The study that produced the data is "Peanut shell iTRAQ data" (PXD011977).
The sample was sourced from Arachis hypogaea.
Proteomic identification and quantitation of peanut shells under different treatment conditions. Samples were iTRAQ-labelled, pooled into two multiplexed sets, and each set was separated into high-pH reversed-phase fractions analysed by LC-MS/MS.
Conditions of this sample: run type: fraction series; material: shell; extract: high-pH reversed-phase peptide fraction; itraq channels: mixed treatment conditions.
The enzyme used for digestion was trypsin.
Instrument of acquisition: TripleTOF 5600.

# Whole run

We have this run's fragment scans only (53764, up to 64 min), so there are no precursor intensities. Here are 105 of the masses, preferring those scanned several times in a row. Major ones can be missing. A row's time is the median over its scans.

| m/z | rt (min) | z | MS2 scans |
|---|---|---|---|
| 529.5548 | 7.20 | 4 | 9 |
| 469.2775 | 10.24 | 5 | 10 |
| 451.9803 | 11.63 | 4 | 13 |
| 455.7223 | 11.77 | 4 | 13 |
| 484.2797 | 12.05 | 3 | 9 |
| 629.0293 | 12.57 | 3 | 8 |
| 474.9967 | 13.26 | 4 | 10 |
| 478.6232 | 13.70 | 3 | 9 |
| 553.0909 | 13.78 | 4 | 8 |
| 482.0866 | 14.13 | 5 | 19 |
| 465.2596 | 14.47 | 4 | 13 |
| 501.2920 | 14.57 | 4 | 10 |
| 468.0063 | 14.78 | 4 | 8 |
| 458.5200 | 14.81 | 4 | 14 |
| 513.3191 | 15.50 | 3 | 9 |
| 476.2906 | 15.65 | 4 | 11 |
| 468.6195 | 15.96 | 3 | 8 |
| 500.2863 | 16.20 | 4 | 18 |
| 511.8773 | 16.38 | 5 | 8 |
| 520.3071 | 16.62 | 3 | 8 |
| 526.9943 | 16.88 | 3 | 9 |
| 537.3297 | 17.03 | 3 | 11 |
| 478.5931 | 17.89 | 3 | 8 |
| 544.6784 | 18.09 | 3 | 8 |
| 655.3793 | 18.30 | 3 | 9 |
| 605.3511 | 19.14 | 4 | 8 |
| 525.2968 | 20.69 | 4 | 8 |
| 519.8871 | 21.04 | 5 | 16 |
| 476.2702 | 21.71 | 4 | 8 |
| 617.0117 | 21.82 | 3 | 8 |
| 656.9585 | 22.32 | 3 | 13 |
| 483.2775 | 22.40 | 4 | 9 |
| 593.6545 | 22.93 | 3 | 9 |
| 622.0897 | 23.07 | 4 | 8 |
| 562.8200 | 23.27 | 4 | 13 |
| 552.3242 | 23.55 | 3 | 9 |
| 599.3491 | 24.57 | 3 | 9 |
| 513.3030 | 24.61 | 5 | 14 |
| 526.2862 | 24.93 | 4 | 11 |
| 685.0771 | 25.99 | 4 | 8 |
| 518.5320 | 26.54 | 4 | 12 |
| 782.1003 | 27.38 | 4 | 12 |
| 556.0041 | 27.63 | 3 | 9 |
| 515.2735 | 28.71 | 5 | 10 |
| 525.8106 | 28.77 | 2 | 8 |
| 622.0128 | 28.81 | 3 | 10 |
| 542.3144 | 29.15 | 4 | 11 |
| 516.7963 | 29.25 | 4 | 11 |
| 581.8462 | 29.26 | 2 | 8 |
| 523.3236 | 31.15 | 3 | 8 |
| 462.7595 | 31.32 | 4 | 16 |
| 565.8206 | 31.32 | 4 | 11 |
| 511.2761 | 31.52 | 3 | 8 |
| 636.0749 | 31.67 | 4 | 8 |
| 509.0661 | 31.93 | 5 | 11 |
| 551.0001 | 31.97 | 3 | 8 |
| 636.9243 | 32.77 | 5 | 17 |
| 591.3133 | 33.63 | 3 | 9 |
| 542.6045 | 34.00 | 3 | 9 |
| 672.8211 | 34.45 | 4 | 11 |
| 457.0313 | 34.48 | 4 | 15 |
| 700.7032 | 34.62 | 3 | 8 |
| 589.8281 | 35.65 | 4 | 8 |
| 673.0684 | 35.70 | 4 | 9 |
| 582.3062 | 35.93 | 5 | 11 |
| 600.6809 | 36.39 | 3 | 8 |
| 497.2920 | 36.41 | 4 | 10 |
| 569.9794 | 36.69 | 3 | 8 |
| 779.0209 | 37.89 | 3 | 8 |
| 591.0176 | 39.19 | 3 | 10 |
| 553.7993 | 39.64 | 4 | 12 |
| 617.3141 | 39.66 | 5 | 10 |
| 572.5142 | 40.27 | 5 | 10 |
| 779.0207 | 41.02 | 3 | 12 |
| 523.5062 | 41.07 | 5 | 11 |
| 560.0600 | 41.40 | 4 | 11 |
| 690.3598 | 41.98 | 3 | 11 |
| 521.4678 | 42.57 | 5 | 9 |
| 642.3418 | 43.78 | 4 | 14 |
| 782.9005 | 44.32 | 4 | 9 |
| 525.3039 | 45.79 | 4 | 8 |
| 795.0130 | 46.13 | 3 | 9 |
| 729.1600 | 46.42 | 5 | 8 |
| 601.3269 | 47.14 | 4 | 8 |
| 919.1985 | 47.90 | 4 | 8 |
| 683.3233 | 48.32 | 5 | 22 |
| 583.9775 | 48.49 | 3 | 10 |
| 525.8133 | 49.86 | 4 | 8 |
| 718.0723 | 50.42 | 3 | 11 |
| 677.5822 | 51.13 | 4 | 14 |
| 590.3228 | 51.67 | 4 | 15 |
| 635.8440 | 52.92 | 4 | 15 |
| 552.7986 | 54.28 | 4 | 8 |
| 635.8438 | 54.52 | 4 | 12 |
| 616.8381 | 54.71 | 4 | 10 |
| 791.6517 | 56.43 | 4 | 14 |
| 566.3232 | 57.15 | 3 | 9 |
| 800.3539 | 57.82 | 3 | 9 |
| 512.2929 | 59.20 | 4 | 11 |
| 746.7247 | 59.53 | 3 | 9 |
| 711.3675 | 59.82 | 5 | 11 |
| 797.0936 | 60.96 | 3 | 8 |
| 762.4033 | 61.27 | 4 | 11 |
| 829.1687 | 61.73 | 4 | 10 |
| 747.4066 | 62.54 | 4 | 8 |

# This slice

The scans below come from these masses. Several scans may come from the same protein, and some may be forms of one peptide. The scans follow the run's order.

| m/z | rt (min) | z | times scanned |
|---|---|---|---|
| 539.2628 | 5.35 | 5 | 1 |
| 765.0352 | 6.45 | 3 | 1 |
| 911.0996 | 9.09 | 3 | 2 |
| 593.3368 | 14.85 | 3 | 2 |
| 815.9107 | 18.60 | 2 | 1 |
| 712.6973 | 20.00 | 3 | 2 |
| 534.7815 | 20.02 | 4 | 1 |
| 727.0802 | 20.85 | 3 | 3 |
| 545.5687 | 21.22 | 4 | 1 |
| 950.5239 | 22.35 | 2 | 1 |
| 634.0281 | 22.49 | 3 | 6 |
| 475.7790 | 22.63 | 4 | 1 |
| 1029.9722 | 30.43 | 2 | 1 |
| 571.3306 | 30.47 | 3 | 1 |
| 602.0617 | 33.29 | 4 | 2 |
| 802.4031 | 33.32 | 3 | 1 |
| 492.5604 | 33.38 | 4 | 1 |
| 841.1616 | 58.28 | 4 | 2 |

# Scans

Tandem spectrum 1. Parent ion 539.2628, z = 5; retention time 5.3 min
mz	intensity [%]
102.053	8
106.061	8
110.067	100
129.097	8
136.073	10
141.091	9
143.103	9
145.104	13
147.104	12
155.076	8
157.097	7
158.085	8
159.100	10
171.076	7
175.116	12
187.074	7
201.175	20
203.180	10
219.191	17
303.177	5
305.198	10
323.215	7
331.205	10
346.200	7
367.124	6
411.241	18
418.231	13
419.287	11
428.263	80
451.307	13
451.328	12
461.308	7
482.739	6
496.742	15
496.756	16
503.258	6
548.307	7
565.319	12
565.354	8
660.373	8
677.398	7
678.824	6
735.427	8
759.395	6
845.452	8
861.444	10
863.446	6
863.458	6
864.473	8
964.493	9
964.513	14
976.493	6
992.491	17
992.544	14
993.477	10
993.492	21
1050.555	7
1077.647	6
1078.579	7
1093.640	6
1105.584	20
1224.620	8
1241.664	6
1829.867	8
Peptide call: (itraq8)-REEGSELHNDGNGEEGIHPGVR (high)
From: Protein kinase domain-containing protein (Ahy_A10g051272, A0A445BC67)
Peak labels:
ion	m/z
y1	175.12
y3	331.21
y4-NH3	411.24
y4	428.26
b1	461.31
b6++	496.76
y5	565.32
y7	735.43
b4-NH3	759.40
b5-H2O	845.45
b5	863.46
y8	864.47
y9-NH3	976.49
b6	992.49
y9	993.49
b7	1105.58
b8-H2O	1224.62
y17	1829.87

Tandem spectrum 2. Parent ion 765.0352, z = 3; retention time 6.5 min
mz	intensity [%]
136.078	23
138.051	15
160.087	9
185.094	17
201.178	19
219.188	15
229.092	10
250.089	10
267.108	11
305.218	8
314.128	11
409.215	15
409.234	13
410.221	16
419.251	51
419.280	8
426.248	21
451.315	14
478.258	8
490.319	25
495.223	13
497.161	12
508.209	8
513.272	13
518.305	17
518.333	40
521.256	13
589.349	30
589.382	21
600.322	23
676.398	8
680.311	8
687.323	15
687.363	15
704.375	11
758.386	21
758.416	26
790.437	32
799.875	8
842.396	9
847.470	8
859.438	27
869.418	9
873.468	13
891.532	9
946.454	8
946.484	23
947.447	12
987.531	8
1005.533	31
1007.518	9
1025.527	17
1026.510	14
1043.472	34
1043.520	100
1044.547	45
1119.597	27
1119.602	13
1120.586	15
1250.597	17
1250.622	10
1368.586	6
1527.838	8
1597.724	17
Peptide call: (itraq8)-NVASNTNNMPSTASSSPGPR (high)
From: DRBM domain-containing protein (Ahy_A10g047133, A0A445B1R4)
Peak labels:
ion	m/z
y4-NH3	409.22
b1	419.25
y4	426.25
y5	513.27
b2	518.33
y6	600.32
b4	676.40
y8	758.39
b5	790.44
y9-NH3	842.40
y9	859.44
b6-H2O	873.47
y10	946.45
b7-H2O	987.53
b7	1005.53
y11-H2O	1025.53
y11-NH3	1026.51
y11	1043.52
b8	1119.60
b9	1250.62

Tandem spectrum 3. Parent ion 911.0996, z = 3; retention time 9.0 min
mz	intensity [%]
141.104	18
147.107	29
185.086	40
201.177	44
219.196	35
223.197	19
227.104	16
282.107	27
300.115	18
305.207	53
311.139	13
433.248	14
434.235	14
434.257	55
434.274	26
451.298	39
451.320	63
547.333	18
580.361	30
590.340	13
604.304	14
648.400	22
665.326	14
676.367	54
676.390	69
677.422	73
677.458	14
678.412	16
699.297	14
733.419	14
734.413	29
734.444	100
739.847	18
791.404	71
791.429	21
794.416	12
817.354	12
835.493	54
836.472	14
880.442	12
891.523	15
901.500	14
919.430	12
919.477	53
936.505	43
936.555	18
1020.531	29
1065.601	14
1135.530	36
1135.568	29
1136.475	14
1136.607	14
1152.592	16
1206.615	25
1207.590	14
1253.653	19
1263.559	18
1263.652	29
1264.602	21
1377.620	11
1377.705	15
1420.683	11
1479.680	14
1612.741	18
Peptide call: (itraq8)-ELEDQTDAGNTTSETTGPEK(itraq8) (high)
From: Uncharacterized protein (Ahy_A10g047953, A0A445B3X4)
Peak labels:
ion	m/z
internal PE	227.10
b1	434.26
y1	451.32
b2	547.33
y2	580.36
a3	648.40
b3	676.39
y3	677.42
y4	734.44
b4	791.40
y5	835.49
b5	919.48
b6	1020.53
b7	1135.53
y8-NH3	1135.57
y8	1152.59
y9	1253.65
b10	1377.62

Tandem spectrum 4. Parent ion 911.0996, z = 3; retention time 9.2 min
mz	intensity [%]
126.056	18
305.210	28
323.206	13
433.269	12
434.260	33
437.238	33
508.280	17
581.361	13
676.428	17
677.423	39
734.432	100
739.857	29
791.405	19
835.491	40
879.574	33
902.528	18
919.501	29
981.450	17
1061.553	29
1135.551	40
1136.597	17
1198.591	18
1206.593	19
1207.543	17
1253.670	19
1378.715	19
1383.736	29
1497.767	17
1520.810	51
The same precursor as scan 3 and at about the same time. Recurring here: that scan's b1, b4, b7, y3, y4, y5 and y9.
Peptide call: (itraq8)-ELEDQTDAGNTTSETTGPEK(itraq8) (fairly high)
From: Uncharacterized protein (Ahy_A10g047953, A0A445B3X4)
Peak labels:
ion	m/z
b1	434.26
y3	677.42
y4	734.43
b4	791.41
y5	835.49
y6-NH3	919.50
b7	1135.55
b8	1206.59
y9	1253.67

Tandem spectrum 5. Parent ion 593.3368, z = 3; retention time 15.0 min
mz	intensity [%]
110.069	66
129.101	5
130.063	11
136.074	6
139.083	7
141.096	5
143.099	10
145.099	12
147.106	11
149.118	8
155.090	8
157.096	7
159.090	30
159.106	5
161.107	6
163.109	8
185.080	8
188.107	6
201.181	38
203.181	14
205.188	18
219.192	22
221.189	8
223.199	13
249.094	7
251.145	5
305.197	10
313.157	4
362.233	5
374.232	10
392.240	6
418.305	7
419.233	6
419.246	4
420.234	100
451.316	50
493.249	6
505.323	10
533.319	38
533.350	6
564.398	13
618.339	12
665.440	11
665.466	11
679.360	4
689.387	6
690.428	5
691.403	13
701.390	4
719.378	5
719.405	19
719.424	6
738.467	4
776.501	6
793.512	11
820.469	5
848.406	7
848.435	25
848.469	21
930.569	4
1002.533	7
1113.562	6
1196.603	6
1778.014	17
Peptide call: (itraq8)-DLWEHQTLK(itraq8) (high)
From: Alpha-galactosidase (Ahy_B10g102261, A0A444X1J3)
Peak labels:
ion	m/z
immonium H	110.07
immonium W	159.09
a1	392.24
b1	420.23
y1	451.32
b5++	493.25
a2	505.32
b2	533.32
y2	564.40
y3	665.44
a3	691.40
b3-H2O	701.39
b3	719.41
y4	793.51
b4	848.44
y5	930.57
b6	1113.56
b7-H2O	1196.60

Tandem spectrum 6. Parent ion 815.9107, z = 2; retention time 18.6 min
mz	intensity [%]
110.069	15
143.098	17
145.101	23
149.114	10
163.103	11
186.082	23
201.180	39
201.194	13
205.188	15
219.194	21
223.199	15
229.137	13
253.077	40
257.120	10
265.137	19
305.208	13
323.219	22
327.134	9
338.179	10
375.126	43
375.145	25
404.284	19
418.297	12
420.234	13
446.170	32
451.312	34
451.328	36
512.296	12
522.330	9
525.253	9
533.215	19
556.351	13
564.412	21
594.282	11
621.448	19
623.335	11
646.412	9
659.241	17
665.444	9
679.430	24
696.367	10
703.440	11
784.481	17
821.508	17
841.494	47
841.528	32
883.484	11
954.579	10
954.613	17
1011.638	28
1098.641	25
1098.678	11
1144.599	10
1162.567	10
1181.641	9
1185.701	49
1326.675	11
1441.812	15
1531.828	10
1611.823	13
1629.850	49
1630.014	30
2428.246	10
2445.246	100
Peptide call: (ac)-M(ox)QGASSGIGYGLK(itraq8) (high)
From: EIPR1-like beta-propeller domain-containing protein (Ahy_A01g002730, A0A445ERI0)
Peak labels:
ion	m/z
internal QGA	257.12
b3	375.13
b4	446.17
y1	451.31
y2	564.41
b7-H2O	659.24
y4	784.48
y5	841.49
y6	954.58
y8	1098.64
y9	1185.70
y12	1441.81

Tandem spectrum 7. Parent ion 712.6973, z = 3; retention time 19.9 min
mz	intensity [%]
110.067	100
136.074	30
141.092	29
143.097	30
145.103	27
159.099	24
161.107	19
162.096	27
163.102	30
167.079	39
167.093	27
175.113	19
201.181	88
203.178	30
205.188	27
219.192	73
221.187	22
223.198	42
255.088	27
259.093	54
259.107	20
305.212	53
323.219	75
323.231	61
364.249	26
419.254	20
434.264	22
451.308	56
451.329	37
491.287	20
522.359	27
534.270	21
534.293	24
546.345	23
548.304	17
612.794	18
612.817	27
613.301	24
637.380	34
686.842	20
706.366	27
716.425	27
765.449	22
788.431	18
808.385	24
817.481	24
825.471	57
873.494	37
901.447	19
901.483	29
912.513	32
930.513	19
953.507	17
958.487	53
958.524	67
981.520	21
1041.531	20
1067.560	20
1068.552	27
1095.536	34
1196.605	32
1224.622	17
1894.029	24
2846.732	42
Peptide call: (itraq8)-Q(-nh3)MPGSLGHEFQDAK(itraq8) (very low)
From: Alpha-galactosidase (Ahy_B10g102261, A0A444X1J3), if the peptide is right
Peak labels:
ion	m/z
cleaved tag	305.21
y2	522.36
b9++	612.79
b9++ isotope	613.30
y3	637.38
y4	765.45
b6	901.48
y5	912.51
b7	958.49
y6	1041.53
a8	1067.56
precursor++	1068.55
b8	1095.54
a9	1196.61
b9	1224.62

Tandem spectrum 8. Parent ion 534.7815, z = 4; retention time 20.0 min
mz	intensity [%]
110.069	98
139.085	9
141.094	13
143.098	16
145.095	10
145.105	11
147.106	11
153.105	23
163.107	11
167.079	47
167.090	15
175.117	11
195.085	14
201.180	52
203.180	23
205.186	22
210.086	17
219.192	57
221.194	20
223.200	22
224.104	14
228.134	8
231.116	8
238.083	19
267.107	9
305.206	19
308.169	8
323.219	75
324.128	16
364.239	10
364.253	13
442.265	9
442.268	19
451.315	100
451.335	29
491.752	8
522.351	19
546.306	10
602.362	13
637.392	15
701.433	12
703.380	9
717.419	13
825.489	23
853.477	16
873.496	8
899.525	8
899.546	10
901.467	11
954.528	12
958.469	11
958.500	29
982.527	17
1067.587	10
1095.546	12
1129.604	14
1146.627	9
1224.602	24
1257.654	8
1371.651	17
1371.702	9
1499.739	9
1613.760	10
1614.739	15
Peptide call: (itraq8)-Q(-nh3)MPGSLGHEFQDAK(itraq8) (very low); (itraq8)-QMPGSLGHEFQ(-nh3)DAK(itraq8) (very low)
These differ only in where the modification sits.
From: Alpha-galactosidase (Ahy_B10g102261, A0A444X1J3), if the peptide is right
Peak labels under the best match:
ion	m/z
immonium H	110.07
internal LGH	308.17
internal GHE	324.13
y1	451.32
y2	522.35
b6	901.47
b7	958.50
b8	1095.55
b9	1224.60
b10	1371.65
b12	1614.74

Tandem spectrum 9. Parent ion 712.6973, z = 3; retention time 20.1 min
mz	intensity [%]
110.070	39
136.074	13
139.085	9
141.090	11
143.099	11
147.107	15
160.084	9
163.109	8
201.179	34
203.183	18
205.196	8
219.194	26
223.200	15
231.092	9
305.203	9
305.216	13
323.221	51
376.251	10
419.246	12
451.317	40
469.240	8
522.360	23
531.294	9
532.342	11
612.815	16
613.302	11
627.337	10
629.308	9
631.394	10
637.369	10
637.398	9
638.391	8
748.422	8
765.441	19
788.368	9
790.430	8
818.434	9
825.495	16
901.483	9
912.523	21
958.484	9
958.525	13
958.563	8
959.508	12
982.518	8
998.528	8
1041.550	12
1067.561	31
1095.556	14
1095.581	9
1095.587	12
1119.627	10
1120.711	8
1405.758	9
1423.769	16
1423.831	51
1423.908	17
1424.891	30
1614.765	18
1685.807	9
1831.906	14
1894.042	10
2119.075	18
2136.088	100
Peptide call: (itraq8)-Q(-nh3)MPGSLGHEFQDAK(itraq8) (medium)
From: Alpha-galactosidase (Ahy_B10g102261, A0A444X1J3), if the peptide is right
Peak labels:
ion	m/z
immonium H	110.07
cleaved tag	305.22
y1	451.32
y2	522.36
b9++	612.82
y3	637.40
y4-NH3	748.42
y4	765.44
b6	901.48
y5	912.52
b7	958.48
y6	1041.55
b8	1095.56
b12	1614.77
b13	1685.81

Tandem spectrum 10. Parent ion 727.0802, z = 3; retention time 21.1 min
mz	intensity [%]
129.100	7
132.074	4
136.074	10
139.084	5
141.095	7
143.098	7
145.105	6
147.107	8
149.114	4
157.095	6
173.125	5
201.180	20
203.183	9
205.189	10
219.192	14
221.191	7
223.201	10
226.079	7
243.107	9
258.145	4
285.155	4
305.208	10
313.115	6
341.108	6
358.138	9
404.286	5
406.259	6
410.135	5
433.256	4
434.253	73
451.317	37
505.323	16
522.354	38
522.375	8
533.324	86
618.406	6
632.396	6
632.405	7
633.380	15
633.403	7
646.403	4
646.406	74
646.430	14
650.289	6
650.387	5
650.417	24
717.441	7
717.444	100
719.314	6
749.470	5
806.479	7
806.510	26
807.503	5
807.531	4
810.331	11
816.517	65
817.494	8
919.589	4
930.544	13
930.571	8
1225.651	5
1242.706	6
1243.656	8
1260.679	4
Peptide call: (itraq8)-EVIAVNQDSLGVQAK(itraq8) (high)
From: Alpha-galactosidase (Ahy_B10g102261, A0A444X1J3)
Peak labels:
ion	m/z
internal NQ	243.11
internal SLG	258.15
internal AVN	285.16
internal NQD	358.14
a1	406.26
b1	434.25
y1	451.32
a2	505.32
y2	522.35
b2	533.32
a3	618.41
y3-H2O	632.41
y3-NH3	633.38
b3	646.41
y3	650.42
b4	717.44
y4	749.47
y5	806.51
b5	816.52
y6	919.59
b6	930.54
b9-NH3	1243.66
b9	1260.68

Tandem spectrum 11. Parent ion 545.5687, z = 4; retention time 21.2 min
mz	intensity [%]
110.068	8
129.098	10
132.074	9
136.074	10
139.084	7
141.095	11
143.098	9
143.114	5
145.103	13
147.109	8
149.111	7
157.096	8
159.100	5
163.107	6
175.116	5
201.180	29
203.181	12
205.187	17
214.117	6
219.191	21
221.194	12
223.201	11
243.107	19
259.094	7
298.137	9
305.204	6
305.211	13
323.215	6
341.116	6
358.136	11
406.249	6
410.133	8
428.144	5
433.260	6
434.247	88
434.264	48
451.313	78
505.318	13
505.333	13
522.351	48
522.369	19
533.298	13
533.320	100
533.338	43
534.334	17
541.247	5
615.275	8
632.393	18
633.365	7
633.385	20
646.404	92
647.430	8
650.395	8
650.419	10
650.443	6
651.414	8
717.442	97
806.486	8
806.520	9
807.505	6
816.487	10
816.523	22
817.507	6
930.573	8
The same neutral mass as scan 10, in a different charge state and at about the same time. The peaks in common include that scan's b1, b2, b3, b4, b5, y1, y2 and y3.
Peptide call: (itraq8)-EVIAVNQDSLGVQAK(itraq8) (high)
From: Alpha-galactosidase (Ahy_B10g102261, A0A444X1J3)
Peak labels:
ion	m/z
internal GV	157.10
internal VN	214.12
internal NQ	243.11
cleaved tag	305.21
internal NQD	358.14
b1	434.25
y1	451.31
a2	505.33
y2	522.35
b2	533.32
y3-NH3	633.39
b3	646.40
y3	650.42
b4	717.44
y5	806.49
b5	816.52
b6	930.57

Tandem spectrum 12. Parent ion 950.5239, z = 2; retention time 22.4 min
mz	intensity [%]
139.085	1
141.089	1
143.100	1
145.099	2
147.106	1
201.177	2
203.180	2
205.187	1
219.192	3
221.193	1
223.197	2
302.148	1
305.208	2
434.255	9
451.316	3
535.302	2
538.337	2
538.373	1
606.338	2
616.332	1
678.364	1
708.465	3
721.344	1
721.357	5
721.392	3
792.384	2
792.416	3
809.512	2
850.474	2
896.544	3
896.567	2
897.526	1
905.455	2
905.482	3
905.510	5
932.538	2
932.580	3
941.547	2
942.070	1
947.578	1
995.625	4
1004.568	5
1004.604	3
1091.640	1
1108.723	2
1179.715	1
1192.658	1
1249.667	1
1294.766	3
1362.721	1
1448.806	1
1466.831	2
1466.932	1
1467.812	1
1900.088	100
Peptide call: (itraq8)-ETADALVSTGLSK(itraq8) (high)
From: Alpha-galactosidase (Ahy_B10g102261, A0A444X1J3)
Peak labels:
ion	m/z
b1	434.26
y1	451.32
b2	535.30
b3	606.34
y4	708.47
b4	721.36
b5	792.42
y5	809.51
y6	896.54
b6	905.48
precursor-H2O++	941.55
b7	1004.57
y8-NH3	1091.64
y9	1179.72
b9	1192.66
b10	1249.67
y10	1294.77
b11	1362.72
y12-H2O	1448.81
y12	1466.83
precursor	1900.09

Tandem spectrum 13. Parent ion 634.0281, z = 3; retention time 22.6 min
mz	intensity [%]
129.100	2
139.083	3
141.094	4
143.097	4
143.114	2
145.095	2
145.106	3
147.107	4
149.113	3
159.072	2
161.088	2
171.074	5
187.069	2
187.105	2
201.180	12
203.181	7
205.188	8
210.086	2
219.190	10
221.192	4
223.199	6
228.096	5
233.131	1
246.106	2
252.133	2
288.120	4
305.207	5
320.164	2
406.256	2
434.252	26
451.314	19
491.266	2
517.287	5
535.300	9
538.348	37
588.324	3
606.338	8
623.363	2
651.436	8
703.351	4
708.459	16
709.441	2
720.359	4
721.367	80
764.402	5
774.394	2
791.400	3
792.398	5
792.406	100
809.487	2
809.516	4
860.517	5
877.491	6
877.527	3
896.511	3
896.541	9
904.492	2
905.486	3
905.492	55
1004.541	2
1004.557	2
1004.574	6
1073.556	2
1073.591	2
Same neutral mass as scan 12, in a different charge state and at about the same time. Shared peaks include scan 12's b4, b5, b6, b7, y1, y4, y5 and y6.
Peptide call: (itraq8)-ETADALVSTGLSK(itraq8) (high)
From: Alpha-galactosidase (Ahy_B10g102261, A0A444X1J3)
Peak labels:
ion	m/z
internal AD	187.07
internal STG-H2O	228.10
internal STG	246.11
internal TAD	288.12
a1	406.26
b1	434.25
y1	451.31
b2-H2O	517.29
b2	535.30
y2	538.35
b3-H2O	588.32
b3	606.34
y3	651.44
b4-H2O	703.35
y4	708.46
b4	721.37
b5-H2O	774.39
b5	792.41
y5	809.52
a6	877.49
y6	896.54
b6	905.49
b7	1004.56
b8-H2O	1073.59

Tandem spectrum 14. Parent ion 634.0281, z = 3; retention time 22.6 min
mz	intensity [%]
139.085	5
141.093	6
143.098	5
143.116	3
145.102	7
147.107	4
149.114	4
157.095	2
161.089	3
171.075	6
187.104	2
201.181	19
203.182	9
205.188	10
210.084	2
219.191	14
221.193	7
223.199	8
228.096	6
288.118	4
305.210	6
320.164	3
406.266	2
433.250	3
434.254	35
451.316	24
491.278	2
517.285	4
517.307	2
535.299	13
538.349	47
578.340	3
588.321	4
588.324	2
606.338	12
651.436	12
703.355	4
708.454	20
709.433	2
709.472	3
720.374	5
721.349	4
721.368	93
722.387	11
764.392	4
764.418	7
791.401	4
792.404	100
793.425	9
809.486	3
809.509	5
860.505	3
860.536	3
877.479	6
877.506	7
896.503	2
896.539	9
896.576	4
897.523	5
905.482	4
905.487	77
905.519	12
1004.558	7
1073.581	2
Same precursor as scan 13 and at about the same time. Shared peaks include scan 13's b6, b7, y1, y2, y3, y4, y5 and y6.
Peptide call: (itraq8)-ETADALVSTGLSK(itraq8) (high)
From: Alpha-galactosidase (Ahy_B10g102261, A0A444X1J3)
Peak labels:
ion	m/z
internal TAD	288.12
cleaved tag	305.21
a1	406.27
b1	434.25
y1	451.32
b2-H2O	517.29
b2	535.30
y2	538.35
a3	578.34
b3-H2O	588.32
b3	606.34
y3	651.44
b4-H2O	703.36
y4	708.45
b4	721.37
b5	792.40
y5	809.51
y6	896.54
b6	905.49
b7	1004.56
b8-H2O	1073.58

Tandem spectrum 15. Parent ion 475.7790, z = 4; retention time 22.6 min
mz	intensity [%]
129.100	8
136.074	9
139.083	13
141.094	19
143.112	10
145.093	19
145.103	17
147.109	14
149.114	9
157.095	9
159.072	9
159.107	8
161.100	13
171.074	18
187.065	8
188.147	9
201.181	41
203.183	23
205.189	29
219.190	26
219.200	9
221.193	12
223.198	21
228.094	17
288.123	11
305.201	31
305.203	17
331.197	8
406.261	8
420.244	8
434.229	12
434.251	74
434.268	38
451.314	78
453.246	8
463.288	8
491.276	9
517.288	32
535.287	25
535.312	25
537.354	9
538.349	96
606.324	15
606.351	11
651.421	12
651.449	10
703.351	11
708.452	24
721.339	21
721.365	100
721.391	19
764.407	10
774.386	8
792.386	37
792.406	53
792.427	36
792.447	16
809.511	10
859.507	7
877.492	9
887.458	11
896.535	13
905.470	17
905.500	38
The same neutral mass as scan 13, in a different charge state and at about the same time. The peaks in common include scan 13's b4, b5, b6, y1, y2, y4, y5 and y6.
Peptide call: (itraq8)-ETADALVSTGLSK(itraq8) (high)
From: Alpha-galactosidase (Ahy_B10g102261, A0A444X1J3)
Peak labels:
ion	m/z
a1	406.26
b1	434.25
y1	451.31
b2-H2O	517.29
b2	535.31
y2	538.35
b3	606.35
b4-H2O	703.35
y4	708.45
b4	721.37
a5	764.41
b5-H2O	774.39
b5	792.41
y5	809.51
a6	877.49
y6	896.54
b6	905.50

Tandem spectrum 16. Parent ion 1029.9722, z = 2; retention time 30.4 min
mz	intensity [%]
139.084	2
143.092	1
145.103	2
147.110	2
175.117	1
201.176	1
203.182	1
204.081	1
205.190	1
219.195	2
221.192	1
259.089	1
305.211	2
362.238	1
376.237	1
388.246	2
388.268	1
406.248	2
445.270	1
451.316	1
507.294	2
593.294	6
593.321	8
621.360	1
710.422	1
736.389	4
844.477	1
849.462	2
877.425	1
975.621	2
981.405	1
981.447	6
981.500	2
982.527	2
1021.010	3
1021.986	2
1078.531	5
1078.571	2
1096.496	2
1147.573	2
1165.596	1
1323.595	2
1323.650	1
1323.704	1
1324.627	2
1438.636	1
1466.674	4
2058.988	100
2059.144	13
Peptide call: (itraq8)-TTNDINDSWDSMISR (fairly high)
From: Alpha-galactosidase (Ahy_B10g102261, A0A444X1J3)
Peak labels:
ion	m/z
y1	175.12
cleaved tag	305.21
b3	621.36
b4	736.39
b5	849.46
y8	981.45
b7	1078.53
b8-H2O	1147.57
y11	1323.60
y12	1438.64
b10	1466.67

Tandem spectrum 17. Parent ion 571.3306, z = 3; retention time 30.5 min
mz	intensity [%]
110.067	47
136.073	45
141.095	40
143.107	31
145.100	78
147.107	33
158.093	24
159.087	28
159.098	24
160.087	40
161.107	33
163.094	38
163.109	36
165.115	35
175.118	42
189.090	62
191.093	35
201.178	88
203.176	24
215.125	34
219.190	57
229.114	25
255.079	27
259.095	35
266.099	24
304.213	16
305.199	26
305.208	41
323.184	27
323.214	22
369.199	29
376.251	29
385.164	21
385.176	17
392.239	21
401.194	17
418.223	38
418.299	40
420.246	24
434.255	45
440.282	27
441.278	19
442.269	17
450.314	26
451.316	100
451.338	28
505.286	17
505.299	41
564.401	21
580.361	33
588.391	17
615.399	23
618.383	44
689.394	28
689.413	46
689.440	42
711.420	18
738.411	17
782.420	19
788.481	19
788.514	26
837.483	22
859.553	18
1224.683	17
Peptide call: (itraq8)-EALAVAAAMEK(itraq8) (fairly high)
From: P-type ATPase A domain-containing protein (Ahy_B01g052903, A0A445AQS6)
Peak labels:
ion	m/z
b1	434.26
y1	451.32
b2	505.29
y2	580.36
b3	618.38
b4	689.41
b5	788.48

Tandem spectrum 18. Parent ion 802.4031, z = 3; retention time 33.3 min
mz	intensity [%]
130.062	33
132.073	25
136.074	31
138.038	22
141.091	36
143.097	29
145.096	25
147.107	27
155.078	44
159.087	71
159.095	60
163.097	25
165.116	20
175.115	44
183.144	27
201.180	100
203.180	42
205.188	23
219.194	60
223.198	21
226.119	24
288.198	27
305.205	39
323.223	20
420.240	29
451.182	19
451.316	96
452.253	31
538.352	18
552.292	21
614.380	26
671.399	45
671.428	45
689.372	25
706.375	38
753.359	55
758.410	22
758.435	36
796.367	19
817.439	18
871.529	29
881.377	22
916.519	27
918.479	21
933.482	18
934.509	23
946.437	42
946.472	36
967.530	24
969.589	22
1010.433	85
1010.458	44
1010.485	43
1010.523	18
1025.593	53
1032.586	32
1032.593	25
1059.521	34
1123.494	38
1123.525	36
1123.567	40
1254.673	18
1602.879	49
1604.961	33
Peptide call: (itraq8)-M(ox)EGDQEIWAGPLSGYK(itraq8) (high)
From: Alpha-galactosidase (Ahy_B10g102261, A0A444X1J3)
Peak labels:
ion	m/z
immonium Y	136.07
internal AGP	226.12
y1	451.32
b1	452.25
y2	614.38
y3	671.40
y4	758.44
y5	871.53
b6-CH4SO	946.44
b6	1010.43
y7	1025.59
b7-CH4SO	1059.52
b7	1123.53

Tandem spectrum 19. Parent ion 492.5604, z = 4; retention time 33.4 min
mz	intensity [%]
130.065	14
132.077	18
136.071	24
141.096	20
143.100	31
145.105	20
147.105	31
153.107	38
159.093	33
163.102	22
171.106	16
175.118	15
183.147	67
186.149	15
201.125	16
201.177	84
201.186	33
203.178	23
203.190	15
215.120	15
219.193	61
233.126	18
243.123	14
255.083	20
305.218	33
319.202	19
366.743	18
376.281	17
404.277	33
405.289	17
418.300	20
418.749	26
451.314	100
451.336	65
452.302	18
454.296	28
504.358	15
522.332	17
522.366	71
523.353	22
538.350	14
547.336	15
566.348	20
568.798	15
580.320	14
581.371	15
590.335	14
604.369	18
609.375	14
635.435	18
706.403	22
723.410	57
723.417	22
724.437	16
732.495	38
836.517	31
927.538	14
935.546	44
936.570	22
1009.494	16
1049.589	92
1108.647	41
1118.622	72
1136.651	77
Peptide call: (itraq8)-FRDLVNSVPLAK(itraq8) (high)
From: Sucrose synthase (Ahy_B06g080596, A0A444YIE4)
Peak labels:
ion	m/z
y4++	366.74
b4++	418.75
y1	451.31
y8++	566.35
y3	635.44
b3	723.41
b10++	723.42
y4	732.50
b5	935.55
b6	1049.59
b7-H2O	1118.62
b7	1136.65

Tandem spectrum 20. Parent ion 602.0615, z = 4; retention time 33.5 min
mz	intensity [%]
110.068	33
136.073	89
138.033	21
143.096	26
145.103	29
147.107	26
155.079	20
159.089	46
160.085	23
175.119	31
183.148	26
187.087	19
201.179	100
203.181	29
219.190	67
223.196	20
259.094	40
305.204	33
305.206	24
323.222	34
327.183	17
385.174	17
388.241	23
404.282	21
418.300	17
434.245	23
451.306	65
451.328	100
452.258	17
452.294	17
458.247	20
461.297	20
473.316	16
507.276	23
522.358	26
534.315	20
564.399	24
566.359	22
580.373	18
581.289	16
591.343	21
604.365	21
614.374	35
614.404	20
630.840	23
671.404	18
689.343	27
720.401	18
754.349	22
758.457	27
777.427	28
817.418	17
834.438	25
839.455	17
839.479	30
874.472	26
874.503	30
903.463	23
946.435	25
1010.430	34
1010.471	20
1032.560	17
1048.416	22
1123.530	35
The same neutral mass as scan 18, at another charge and at about the same time. Shared peaks include that scan's b6, b7, y2 and y3.
Peptide call: (itraq8)-M(ox)EGDQEIWAGPLSGYK(itraq8) (fairly high)
From: Alpha-galactosidase (Ahy_B10g102261, A0A444X1J3)
Peak labels:
ion	m/z
immonium Y	136.07
immonium W	159.09
b2	581.29
y2	614.37
y3	671.40
b4-CH4SO	689.34
b6-CH4SO	946.44
b6	1010.43
b7	1123.53

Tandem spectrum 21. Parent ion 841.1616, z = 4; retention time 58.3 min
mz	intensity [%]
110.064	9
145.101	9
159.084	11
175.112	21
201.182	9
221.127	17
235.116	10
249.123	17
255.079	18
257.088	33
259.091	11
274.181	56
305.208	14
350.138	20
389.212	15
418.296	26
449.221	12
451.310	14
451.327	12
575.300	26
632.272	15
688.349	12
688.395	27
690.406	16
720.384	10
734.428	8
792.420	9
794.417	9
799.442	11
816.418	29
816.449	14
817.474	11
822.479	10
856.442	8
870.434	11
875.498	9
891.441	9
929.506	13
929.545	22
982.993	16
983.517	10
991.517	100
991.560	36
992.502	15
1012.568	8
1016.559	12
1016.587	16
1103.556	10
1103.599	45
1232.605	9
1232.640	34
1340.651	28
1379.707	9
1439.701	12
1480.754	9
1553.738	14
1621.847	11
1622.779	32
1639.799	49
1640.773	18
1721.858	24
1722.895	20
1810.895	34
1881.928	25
Peptide call: (itraq8)-ISGGAWDPHDVNSVAATFESSLQLWDVR (high)
From: EIPR1-like beta-propeller domain-containing protein (Ahy_A01g002730, A0A445ERI0)
Peak labels:
ion	m/z
internal TF-CO	221.13
internal TF	249.12
y3	389.21
b1	418.30
y4	575.30
b5	690.41
y6	816.45
b14++	870.43
y23+++	891.44
y7	929.51
b17-H2O++	982.99
b7	991.52
y8	1016.56
y9	1103.60
y10	1232.64
b10	1340.65
y11	1379.71
b11	1439.70
y12	1480.75
b12	1553.74
b13-H2O	1622.78
b13	1640.77
y15	1721.86
b15	1810.90
b16	1881.93

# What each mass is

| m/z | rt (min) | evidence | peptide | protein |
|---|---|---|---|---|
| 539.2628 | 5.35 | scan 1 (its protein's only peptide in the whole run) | (itraq8)-REEGSELHNDGNGEEGIHPGVR | Protein kinase domain-containing protein (A0A445BC67) (rests on one peptide) |
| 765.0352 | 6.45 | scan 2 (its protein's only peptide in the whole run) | (itraq8)-NVASNTNNMPSTASSSPGPR | DRBM domain-containing protein (A0A445B1R4) (rests on one peptide) |
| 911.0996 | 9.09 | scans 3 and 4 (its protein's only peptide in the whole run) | (itraq8)-ELEDQTDAGNTTSETTGPEK(itraq8) | Uncharacterized protein (A0A445B3X4) (rests on one peptide) |
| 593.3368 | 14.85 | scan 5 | (itraq8)-DLWEHQTLK(itraq8) | Alpha-galactosidase (A0A444X1J3) |
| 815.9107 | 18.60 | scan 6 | (ac)-M(ox)QGASSGIGYGLK(itraq8) | EIPR1-like beta-propeller domain-containing protein (A0A445ERI0) |
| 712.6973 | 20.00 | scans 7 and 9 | (itraq8)-Q(-nh3)MPGSLGHEFQDAK(itraq8) (uncertain) | Alpha-galactosidase (A0A444X1J3), if the peptide is right |
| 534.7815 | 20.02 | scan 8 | (itraq8)-Q(-nh3)MPGSLGHEFQDAK(itraq8) (only a guess) | Alpha-galactosidase (A0A444X1J3), if the peptide is right |
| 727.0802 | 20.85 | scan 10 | (itraq8)-EVIAVNQDSLGVQAK(itraq8) | Alpha-galactosidase (A0A444X1J3) |
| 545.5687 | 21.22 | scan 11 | (itraq8)-EVIAVNQDSLGVQAK(itraq8) | Alpha-galactosidase (A0A444X1J3) |
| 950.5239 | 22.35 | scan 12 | (itraq8)-ETADALVSTGLSK(itraq8) | Alpha-galactosidase (A0A444X1J3) |
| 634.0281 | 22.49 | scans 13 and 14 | (itraq8)-ETADALVSTGLSK(itraq8) | Alpha-galactosidase (A0A444X1J3) |
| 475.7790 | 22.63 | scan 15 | (itraq8)-ETADALVSTGLSK(itraq8) | Alpha-galactosidase (A0A444X1J3) |
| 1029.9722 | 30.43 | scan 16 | (itraq8)-TTNDINDSWDSMISR | Alpha-galactosidase (A0A444X1J3) |
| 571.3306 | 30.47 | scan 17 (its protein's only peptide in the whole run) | (itraq8)-EALAVAAAMEK(itraq8) | P-type ATPase A domain-containing protein (A0A445AQS6) (rests on one peptide) |
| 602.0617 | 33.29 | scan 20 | (itraq8)-M(ox)EGDQEIWAGPLSGYK(itraq8) | Alpha-galactosidase (A0A444X1J3) |
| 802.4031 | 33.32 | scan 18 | (itraq8)-M(ox)EGDQEIWAGPLSGYK(itraq8) | Alpha-galactosidase (A0A444X1J3) |
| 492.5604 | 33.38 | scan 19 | (itraq8)-FRDLVNSVPLAK(itraq8) | Sucrose synthase (A0A444YIE4) |
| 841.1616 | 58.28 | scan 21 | (itraq8)-ISGGAWDPHDVNSVAATFESSLQLWDVR | EIPR1-like beta-propeller domain-containing protein (A0A445ERI0) |

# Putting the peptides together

- Scans 5, 10, 11, 12, 13, 14, 15, 16, 18 and 20: 5 peptides of Alpha-galactosidase (Ahy_B10g102261, A0A444X1J3). These scans cover residues 71-83, 223-237, 306-320, 324-339 and 373-381 of its 406 residues. Scans 7, 8 and 9 may belong here too.
- Scans 6 and 21: 2 peptides of EIPR1-like beta-propeller domain-containing protein (Ahy_A01g002730, A0A445ERI0). These scans cover residues 1-13 and 171-198 of its 350 residues.